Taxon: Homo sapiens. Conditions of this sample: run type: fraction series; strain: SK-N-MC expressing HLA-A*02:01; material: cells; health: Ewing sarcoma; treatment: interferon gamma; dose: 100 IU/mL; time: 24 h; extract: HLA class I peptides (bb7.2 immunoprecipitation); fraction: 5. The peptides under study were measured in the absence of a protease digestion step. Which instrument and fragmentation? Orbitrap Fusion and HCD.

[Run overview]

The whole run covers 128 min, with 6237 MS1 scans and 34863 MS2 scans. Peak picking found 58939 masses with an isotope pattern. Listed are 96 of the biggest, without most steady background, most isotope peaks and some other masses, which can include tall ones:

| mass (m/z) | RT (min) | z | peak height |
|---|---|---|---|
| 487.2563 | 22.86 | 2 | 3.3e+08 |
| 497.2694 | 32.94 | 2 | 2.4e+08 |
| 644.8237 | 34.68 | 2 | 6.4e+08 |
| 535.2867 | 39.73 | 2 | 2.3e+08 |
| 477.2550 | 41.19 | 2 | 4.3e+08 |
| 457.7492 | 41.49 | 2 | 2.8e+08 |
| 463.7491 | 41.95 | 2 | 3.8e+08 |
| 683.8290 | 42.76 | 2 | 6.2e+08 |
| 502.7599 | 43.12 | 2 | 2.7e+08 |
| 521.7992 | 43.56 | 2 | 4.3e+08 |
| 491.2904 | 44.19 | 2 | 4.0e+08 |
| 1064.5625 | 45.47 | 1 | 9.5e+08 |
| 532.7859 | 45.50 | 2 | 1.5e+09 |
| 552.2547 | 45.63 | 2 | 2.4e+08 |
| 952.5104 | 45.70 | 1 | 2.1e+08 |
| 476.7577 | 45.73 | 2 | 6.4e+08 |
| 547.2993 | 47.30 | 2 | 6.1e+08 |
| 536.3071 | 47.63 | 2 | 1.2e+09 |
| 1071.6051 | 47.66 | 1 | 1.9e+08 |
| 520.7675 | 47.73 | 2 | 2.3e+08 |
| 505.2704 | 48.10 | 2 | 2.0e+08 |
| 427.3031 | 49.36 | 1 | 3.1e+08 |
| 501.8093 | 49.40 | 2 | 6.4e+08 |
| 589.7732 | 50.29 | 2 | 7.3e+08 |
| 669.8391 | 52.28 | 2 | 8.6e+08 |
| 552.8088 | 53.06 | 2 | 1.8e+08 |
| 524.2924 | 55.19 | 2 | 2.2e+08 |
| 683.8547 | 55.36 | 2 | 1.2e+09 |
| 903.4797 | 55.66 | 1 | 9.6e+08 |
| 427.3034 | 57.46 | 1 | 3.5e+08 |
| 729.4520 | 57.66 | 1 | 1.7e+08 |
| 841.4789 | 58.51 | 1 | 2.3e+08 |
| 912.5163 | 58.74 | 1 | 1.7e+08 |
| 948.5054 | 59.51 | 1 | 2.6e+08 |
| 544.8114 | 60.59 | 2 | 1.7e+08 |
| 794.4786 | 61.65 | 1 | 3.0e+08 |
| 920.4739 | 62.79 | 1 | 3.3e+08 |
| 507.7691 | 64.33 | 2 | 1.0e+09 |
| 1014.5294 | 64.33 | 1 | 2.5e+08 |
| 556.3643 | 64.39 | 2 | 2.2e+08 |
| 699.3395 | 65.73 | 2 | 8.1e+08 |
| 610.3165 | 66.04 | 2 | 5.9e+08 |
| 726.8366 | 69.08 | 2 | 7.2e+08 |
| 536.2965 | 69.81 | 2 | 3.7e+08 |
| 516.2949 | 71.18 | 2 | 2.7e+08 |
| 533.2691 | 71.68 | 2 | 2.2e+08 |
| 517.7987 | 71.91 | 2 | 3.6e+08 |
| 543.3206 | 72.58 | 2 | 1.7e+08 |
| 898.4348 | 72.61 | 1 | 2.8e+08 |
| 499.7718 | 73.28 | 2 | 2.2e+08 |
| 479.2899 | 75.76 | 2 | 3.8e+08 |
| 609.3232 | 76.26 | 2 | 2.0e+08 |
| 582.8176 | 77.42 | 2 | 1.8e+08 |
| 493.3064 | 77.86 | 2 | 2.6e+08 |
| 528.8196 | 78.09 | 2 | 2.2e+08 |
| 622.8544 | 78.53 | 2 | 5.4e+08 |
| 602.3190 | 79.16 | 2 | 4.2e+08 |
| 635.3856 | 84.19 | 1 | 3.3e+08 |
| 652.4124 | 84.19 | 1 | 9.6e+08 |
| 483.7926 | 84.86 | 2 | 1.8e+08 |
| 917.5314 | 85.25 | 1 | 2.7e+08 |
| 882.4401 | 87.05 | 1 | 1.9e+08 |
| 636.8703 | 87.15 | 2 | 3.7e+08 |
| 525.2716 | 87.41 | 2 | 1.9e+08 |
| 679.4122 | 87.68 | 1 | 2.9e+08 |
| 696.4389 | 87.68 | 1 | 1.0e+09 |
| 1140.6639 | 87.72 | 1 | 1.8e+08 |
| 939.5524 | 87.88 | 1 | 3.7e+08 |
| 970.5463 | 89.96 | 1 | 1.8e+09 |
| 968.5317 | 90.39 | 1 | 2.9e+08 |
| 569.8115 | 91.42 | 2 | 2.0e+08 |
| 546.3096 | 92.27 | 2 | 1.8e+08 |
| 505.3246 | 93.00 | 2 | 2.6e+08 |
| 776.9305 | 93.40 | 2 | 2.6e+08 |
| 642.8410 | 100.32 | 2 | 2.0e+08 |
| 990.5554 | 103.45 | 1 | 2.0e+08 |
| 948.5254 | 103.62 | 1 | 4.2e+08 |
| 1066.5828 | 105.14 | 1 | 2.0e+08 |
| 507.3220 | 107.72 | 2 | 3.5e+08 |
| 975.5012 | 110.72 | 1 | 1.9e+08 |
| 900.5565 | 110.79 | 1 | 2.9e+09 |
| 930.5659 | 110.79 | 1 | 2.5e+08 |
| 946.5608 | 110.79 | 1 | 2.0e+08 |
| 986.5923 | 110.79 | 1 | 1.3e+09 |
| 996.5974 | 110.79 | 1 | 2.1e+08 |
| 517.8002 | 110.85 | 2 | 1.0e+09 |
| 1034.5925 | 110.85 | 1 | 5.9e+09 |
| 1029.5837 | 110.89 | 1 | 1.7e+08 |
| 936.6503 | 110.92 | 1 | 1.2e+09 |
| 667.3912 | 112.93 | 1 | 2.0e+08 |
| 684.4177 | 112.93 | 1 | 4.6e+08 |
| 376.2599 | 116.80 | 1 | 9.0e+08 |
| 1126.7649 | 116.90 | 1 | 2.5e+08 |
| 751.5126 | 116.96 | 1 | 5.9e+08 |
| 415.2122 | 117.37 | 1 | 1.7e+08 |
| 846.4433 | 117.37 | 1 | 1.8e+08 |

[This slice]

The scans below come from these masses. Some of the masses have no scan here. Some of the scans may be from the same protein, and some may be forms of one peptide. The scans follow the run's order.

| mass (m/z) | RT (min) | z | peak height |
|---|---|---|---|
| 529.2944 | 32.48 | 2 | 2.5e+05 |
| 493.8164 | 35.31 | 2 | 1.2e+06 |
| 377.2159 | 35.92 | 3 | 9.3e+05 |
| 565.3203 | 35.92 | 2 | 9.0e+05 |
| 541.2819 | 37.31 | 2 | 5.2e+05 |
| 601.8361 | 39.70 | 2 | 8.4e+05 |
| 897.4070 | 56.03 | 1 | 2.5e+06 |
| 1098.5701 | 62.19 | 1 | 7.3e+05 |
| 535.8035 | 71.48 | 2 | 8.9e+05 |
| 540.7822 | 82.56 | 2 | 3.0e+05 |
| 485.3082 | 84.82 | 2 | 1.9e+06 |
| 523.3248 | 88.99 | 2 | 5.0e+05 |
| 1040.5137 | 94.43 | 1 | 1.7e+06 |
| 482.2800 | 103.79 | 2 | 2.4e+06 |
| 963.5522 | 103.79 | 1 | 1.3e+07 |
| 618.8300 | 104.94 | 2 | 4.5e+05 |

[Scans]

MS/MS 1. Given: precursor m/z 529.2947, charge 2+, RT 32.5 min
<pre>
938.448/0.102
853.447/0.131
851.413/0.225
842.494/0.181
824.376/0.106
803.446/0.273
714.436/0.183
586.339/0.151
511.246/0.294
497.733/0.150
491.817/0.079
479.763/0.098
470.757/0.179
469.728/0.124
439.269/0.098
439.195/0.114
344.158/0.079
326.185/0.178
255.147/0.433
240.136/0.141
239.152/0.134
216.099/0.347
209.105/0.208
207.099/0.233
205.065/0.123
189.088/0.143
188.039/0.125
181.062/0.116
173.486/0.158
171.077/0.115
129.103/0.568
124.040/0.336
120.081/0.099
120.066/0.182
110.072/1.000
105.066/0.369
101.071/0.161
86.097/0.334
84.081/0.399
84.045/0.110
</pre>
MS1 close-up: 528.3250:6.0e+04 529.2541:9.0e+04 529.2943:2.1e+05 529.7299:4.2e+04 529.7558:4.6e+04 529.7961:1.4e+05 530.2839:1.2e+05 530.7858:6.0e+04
Fragment assignments: 255.147 = y2 +HV, 326.185 = y3 +A, 439.269 = y4 +I, 586.339 = y5 +F, 714.436 = y6 +K, 842.494 = y7 +Q, 216.099 = b2 +SQ, 344.158 = b3 +Q, 803.446 = b7, 470.757 = b8^2 +H, 209.105 = internal AH, 84.045 = imm(Q-NH3), 84.081 = imm(K-NH3), 86.097 = imm(L/I), 101.071 = imm(Q), 110.072 = imm(H), 120.081 = imm(F)
Best match: SQQKFIAHV [0.99]
Protein: Pre-mRNA-splicing factor ISY1 homolog (ISY1, Q9ULR0)

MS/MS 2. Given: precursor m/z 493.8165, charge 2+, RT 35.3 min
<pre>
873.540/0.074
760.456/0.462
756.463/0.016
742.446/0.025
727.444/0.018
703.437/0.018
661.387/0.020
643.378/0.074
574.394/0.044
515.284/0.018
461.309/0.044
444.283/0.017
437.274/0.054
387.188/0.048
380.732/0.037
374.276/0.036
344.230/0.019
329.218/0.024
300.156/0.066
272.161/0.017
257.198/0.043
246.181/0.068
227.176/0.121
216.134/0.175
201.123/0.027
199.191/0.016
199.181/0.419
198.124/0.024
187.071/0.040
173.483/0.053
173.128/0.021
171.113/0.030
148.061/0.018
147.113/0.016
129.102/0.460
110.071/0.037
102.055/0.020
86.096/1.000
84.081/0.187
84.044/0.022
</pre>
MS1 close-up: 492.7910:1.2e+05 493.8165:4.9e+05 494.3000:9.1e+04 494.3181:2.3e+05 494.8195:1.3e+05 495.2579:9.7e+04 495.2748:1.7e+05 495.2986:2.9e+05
Fragment assignments: 246.181 = y2 +KV, 374.276 = y3 +K, 461.309 = y4 +S, 574.394 = y5 +I, 703.437 = y6 +E, 760.456 = y7 +G, 380.732 = y7^2, 873.540 = y8 +I, 437.274 = y8^2, 227.176 = b2 +II, 444.283 = y4-NH3, 742.446 = y7-H2O, 199.181 = a2, 171.113 = internal IG, 173.128 = internal IS-CO, 187.071 = internal GE, 198.124 = internal SK-H2O, 201.123 = internal IS, 216.134 = internal SK, 257.198 = internal KK, 300.156 = internal IGE, 329.218 = internal ISK, 344.230 = internal SKK, 387.188 = internal GEIS, 84.044 = imm(E-H2O), 84.081 = imm(K-NH3), 86.096 = imm(L/I), 102.055 = imm(E)
Best match: IIGEISKKV [0.99]
Protein: Pre-mRNA-splicing factor ISY1 homolog (ISY1, Q9ULR0)

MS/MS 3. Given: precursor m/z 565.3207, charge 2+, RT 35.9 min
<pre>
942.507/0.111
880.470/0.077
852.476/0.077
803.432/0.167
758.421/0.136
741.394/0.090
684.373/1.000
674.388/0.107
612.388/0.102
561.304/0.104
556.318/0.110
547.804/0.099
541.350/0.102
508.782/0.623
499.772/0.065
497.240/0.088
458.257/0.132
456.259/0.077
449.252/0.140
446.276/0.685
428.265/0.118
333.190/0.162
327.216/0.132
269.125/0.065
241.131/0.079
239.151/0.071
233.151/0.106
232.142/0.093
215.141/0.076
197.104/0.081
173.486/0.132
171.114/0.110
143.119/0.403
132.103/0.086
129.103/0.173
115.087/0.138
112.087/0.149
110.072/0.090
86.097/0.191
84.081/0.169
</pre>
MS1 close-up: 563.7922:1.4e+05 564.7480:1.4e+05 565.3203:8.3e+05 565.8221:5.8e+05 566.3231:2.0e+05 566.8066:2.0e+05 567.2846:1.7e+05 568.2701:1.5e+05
Fragment assignments: 132.103 = y1 +L, 233.151 = y2 +T, 446.276 = y4 +GR, 561.304 = y5 +D, 674.388 = y6 +L, 803.432 = y7 +E, 171.114 = b2 +AV, 327.216 = b3 +R, 456.259 = b4 +E, 684.373 = b6 +LD, 741.394 = b7 +G, 449.252 = b8^2 +R, 499.772 = b9^2 +T, 215.141 = y2-H2O, 428.265 = y4-H2O, 942.507 = y8-NH3, 880.470 = b8-NH3, 143.119 = a2, 556.318 = parent-H2O^2, 86.097 = imm(L/I), 112.087 = imm(R-NH3)
Best match: AVRELDGRTL [0.99]
Protein: Serine/arginine-rich splicing factor 3 (SRSF3, P84103)

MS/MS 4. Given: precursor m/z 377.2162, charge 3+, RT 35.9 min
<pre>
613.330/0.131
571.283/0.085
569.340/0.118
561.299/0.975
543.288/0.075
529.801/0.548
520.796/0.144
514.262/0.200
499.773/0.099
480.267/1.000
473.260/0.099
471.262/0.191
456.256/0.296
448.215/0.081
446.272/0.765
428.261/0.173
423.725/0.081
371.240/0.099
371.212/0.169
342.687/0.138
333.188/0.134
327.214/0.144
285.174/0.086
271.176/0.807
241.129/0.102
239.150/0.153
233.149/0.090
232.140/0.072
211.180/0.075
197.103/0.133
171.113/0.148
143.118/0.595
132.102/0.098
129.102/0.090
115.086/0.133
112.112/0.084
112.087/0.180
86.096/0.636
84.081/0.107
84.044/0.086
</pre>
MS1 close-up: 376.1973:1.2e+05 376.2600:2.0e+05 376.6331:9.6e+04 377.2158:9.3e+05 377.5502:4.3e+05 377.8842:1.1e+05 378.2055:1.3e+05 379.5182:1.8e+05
The same neutral mass as scan 3, in a different charge state and at about the same time. The peaks in common include that scan's b2, b3, b4, b9^2, y1, y2, y4 and y5.
Fragment assignments: 132.102 = y1 +L, 233.149 = y2 +T, 446.272 = y4 +GR, 561.299 = y5 +D, 480.267 = y8^2 +REL, 529.801 = y9^2 +V, 171.113 = b2 +AV, 327.214 = b3 +R, 456.256 = b4 +E, 569.340 = b5 +L, 285.174 = b5^2, 342.687 = b6^2 +D, 499.773 = b9^2 +GRT, 371.240 = y3-H2O, 428.261 = y4-H2O, 543.288 = y5-H2O, 471.262 = y8-H2O^2, 520.796 = y9-H2O^2, 143.118 = a2, 371.212 = parent-H2O^3, 514.262 = internal RELD, 84.044 = imm(E-H2O), 86.096 = imm(L/I), 112.087 = imm(R-NH3)
Best match: AVRELDGRTL [0.99]
Protein: Serine/arginine-rich splicing factor 3 (SRSF3, P84103)

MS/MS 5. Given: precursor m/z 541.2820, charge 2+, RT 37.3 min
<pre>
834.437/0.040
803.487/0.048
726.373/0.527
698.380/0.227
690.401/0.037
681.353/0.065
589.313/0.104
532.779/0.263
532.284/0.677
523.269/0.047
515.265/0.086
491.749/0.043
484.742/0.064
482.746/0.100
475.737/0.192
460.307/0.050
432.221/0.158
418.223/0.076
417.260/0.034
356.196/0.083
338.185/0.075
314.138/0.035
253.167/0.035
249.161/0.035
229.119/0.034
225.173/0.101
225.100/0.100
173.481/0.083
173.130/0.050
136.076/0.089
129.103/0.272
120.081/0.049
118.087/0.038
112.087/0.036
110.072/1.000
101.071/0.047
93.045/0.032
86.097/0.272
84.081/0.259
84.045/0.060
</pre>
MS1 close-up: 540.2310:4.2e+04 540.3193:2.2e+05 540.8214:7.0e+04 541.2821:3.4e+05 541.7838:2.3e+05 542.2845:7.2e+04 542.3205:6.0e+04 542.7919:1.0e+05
Fragment assignments: 356.196 = y3 +HSI, 417.260 = b3 +RIF, 589.313 = b5 +DG, 726.373 = b6 +H, 432.221 = b7^2 +H, 475.737 = b8^2 +S, 338.185 = y3-H2O, 253.167 = b2-NH3, 515.265 = b4-NH3, 698.380 = a6, 225.100 = internal HS, 86.097 = imm(L/I), 110.072 = imm(H), 112.087 = imm(R-NH3), 120.081 = imm(F)
Best match: RIFDGHHSI [0.99]
Protein: FRAS1-related extracellular matrix protein 1 (FREM1, Q5H8C1)

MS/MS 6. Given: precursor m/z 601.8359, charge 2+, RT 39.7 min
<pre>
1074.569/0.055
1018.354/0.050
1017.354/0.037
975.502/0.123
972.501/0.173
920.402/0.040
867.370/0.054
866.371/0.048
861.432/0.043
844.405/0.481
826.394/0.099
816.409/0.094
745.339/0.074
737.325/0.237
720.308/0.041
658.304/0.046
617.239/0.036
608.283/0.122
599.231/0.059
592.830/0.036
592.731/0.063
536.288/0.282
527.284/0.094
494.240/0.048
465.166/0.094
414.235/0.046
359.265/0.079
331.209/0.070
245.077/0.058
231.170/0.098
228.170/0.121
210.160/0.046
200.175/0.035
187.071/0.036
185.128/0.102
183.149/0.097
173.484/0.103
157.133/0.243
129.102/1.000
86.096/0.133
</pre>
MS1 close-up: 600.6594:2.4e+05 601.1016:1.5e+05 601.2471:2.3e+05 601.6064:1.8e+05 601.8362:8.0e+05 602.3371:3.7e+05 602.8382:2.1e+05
Fragment assignments: 231.170 = y2 +VL, 359.265 = y3 +K, 975.502 = y9, 1074.569 = y10 +V, 228.170 = b2 +KV, 414.235 = b4 +AD, 658.304 = b6 +ED, 745.339 = b7 +S, 844.405 = b8 +V, 972.501 = b9 +K, 536.288 = b10^2 +V, 210.160 = b2-H2O, 826.394 = b8-H2O, 527.284 = b10-H2O^2, 200.175 = a2, 816.409 = a8, 592.830 = parent-H2O^2, 187.071 = internal AD, 245.077 = internal DE, 86.096 = imm(L/I)
Best match: KVADEDSVKVL [0.99]
Protein: Terminal nucleotidyltransferase 4B (TENT4B, Q8NDF8)

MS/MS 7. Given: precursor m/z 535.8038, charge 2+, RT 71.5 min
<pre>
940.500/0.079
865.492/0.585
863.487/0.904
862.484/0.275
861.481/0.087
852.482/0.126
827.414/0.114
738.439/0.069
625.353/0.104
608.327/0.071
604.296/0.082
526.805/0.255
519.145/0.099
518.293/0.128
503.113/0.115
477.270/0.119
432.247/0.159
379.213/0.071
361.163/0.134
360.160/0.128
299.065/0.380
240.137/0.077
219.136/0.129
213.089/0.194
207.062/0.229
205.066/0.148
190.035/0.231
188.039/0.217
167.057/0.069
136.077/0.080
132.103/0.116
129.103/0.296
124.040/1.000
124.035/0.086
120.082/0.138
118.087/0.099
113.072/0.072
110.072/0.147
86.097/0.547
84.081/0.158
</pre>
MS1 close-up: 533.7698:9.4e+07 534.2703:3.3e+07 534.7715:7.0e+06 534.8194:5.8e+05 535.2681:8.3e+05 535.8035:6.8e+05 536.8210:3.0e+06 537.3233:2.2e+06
Fragment assignments: 118.087 = y1 +V, 219.136 = y2 +T, 379.213 = b3 +QIH, 625.353 = b5 +FV, 738.439 = b6 +L, 852.482 = b7 +N, 477.270 = b8^2 +T, 608.327 = b5-NH3, 526.805 = parent-H2O^2, 86.097 = imm(L/I), 110.072 = imm(H), 120.082 = imm(F)
Best match: QIHFVLNTV [0.98]
Protein: ORM1-like protein 3 (ORMDL3, Q8N138)

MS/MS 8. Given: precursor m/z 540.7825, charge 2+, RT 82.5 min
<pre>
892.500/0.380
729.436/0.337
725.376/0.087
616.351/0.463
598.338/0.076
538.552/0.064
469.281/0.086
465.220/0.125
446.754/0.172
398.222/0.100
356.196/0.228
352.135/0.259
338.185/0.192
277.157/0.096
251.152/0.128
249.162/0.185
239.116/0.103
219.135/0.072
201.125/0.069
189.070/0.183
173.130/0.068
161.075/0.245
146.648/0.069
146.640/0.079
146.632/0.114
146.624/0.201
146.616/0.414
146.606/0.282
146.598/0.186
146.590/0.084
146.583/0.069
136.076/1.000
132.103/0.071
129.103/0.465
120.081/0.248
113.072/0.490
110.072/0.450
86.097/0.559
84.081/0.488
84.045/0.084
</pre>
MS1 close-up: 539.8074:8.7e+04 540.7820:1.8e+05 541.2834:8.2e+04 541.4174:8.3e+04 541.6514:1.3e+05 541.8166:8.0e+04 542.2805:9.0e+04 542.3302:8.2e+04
Fragment assignments: 219.135 = y2 +TV, 356.196 = y3 +H, 469.281 = y4 +L, 616.351 = y5 +F, 729.436 = y6 +I, 892.500 = y7 +Y, 446.754 = y7^2, 189.070 = b2 +GM, 352.135 = b3 +Y, 465.220 = b4 +I, 725.376 = b6 +FL, 201.125 = y2-H2O, 338.185 = y3-H2O, 598.338 = y5-H2O, 161.075 = a2, 239.116 = internal HT, 249.162 = internal YI-CO, 251.152 = internal LH, 277.157 = internal YI, 398.222 = internal FLH, 86.097 = imm(L/I), 110.072 = imm(H), 120.081 = imm(F), 136.076 = imm(Y)
Best match: GMYIFLHTV [0.99]
Protein: ORM1-like protein 3 (ORMDL3, Q8N138)

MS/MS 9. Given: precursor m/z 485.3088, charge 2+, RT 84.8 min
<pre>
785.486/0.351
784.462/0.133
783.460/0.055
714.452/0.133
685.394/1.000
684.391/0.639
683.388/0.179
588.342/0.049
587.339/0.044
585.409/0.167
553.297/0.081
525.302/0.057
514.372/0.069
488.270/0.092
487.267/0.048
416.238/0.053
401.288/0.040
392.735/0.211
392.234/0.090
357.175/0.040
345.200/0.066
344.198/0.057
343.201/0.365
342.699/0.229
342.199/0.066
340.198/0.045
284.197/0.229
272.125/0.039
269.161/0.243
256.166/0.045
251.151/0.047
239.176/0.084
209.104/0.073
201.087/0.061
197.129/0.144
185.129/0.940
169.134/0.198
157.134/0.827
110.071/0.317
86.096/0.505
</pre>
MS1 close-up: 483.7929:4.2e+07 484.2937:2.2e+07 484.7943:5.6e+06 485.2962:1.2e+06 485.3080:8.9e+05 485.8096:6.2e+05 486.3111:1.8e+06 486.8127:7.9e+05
Fragment assignments: 401.288 = y3 +RLL, 514.372 = y4 +L, 585.409 = y5 +A, 714.452 = y6 +E, 785.486 = y7 +A, 185.129 = b2 +AL, 256.166 = b3 +A, 157.134 = a2, 272.125 = internal AEA, 86.096 = imm(L/I)
Best match: ALAEALRLL [0.99]
Protein: Echinoderm microtubule-associated protein-like 3 (EML3, Q32P44)

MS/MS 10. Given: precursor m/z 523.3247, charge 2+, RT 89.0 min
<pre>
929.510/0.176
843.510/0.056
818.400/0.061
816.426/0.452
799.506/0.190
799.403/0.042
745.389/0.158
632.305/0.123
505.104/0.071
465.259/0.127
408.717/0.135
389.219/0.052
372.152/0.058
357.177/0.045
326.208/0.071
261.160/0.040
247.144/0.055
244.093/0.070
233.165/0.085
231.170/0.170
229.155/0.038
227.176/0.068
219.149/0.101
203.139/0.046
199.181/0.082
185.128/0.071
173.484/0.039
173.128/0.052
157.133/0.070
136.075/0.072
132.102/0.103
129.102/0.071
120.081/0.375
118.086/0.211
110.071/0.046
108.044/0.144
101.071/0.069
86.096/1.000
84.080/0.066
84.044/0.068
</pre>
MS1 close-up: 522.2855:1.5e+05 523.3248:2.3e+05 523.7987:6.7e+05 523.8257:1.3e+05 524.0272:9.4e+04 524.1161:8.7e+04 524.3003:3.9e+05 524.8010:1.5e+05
Fragment assignments: 132.102 = y1 +L, 203.139 = y2 +A, 799.506 = y7, 247.144 = b2 +FV, 843.510 = b7, 185.128 = y2-H2O, 219.149 = a2, 86.096 = imm(L/I), 120.081 = imm(F)
Best match: FVVDRLIAL [0.90]
Protein: Melanoregulin (MREG, Q8N565)

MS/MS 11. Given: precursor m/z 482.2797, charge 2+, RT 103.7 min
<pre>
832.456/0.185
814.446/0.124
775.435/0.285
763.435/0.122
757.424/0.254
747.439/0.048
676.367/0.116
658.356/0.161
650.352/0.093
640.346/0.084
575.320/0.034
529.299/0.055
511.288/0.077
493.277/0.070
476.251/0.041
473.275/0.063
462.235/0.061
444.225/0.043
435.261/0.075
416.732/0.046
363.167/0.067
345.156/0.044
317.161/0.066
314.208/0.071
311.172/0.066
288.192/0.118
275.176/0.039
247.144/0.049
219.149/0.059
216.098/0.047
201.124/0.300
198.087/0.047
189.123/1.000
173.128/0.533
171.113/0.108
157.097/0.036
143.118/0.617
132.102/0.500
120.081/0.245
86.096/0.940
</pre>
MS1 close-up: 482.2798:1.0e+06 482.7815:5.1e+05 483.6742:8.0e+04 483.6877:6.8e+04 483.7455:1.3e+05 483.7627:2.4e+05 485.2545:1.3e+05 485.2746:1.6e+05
Fragment assignments: 132.102 = y1 +I, 189.123 = y2 +G, 288.192 = y3 +V, 435.261 = y4 +F, 650.352 = y7 +GGT, 763.435 = y8 +L, 201.124 = b2 +SL, 314.208 = b3 +L, 529.299 = b6 +GGT, 676.367 = b7 +F, 775.435 = b8 +V, 832.456 = b9 +G, 171.113 = y2-H2O, 575.320 = y6-H2O, 511.288 = b6-H2O, 658.356 = b7-H2O, 757.424 = b8-H2O, 814.446 = b9-H2O, 173.128 = a2, 747.439 = a8, 473.275 = parent-H2O^2, 157.097 = internal VG, 198.087 = internal GGT-H2O, 216.098 = internal GGT, 219.149 = internal FV-CO, 247.144 = internal FV, 363.167 = internal GGTF, 86.096 = imm(L/I), 120.081 = imm(F)
Best match: SLLGGTFVGI [0.99]
Protein: Transmembrane protein 19 (TMEM19, Q96HH6)

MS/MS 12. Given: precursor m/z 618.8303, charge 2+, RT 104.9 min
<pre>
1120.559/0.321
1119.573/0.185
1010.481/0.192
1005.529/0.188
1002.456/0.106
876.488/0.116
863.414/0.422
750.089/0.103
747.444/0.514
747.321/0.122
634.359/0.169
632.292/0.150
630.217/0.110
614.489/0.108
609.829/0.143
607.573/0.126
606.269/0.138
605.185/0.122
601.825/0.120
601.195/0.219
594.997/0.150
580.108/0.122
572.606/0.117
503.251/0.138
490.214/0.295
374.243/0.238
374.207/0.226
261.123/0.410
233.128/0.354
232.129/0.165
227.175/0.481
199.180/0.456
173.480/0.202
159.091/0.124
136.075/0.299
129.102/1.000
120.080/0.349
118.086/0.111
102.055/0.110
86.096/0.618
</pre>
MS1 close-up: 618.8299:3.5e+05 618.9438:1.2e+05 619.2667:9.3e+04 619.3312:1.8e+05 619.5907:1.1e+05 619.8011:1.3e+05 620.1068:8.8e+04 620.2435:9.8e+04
Fragment assignments: 118.086 = y1 +V, 232.129 = y2 +N, 490.214 = y4 +EE, 863.414 = y7 +PYI, 1010.481 = y8 +F, 227.175 = b2 +IL, 374.243 = b3 +F, 634.359 = b5 +PY, 747.444 = b6 +I, 876.488 = b7 +E, 1005.529 = b8 +E, 1119.573 = b9 +N, 199.180 = a2, 609.829 = parent-H2O^2, 233.128 = internal PY-CO, 261.123 = internal PY, 374.207 = internal PYI, 503.251 = internal PYIE, 632.292 = internal PYIEE, 86.096 = imm(L/I), 102.055 = imm(E), 120.080 = imm(F), 136.075 = imm(Y)
Best match: ILFPYIEENV [0.99]
Protein: Enolase-phosphatase E1 (ENOPH1, Q9UHY7)

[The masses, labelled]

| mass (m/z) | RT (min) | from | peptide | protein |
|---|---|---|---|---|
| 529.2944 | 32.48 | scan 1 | SQQKFIAHV | ISY1 |
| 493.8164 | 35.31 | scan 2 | IIGEISKKV | ISY1 |
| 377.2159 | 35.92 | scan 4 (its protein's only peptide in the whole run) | AVRELDGRTL | SRSF3 (rests on one peptide) |
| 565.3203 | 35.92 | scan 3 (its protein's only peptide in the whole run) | AVRELDGRTL | SRSF3 (rests on one peptide) |
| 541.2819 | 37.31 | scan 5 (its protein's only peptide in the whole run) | RIFDGHHSI | FREM1 (rests on one peptide) |
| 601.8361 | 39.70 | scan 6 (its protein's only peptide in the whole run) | KVADEDSVKVL | TENT4B (rests on one peptide) |
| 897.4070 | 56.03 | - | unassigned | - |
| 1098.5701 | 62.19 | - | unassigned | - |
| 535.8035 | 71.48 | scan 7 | QIHFVLNTV | ORMDL3 |
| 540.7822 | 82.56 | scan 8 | GMYIFLHTV | ORMDL3 |
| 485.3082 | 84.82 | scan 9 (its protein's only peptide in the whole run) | ALAEALRLL | EML3 (rests on one peptide) |
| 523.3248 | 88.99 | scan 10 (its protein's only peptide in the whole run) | FVVDRLIAL | MREG (rests on one peptide) |
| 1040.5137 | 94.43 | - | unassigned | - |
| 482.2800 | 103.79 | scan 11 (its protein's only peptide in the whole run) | SLLGGTFVGI | TMEM19 (rests on one peptide) |
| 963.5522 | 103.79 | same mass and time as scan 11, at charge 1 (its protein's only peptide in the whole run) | SLLGGTFVGI | TMEM19 (rests on one peptide) |
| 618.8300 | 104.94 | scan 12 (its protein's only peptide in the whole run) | ILFPYIEENV | ENOPH1 (rests on one peptide) |

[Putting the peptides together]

- Scans 1 and 2: 2 peptides of Pre-mRNA-splicing factor ISY1 homolog (ISY1, Q9ULR0). These scans cover residues 49-57 and 235-243 of its 285 residues.
- Scans 7 and 8: 2 peptides of ORM1-like protein 3 (ORMDL3, Q8N138). These scans cover residues 59-67 and 121-129 of its 153 residues.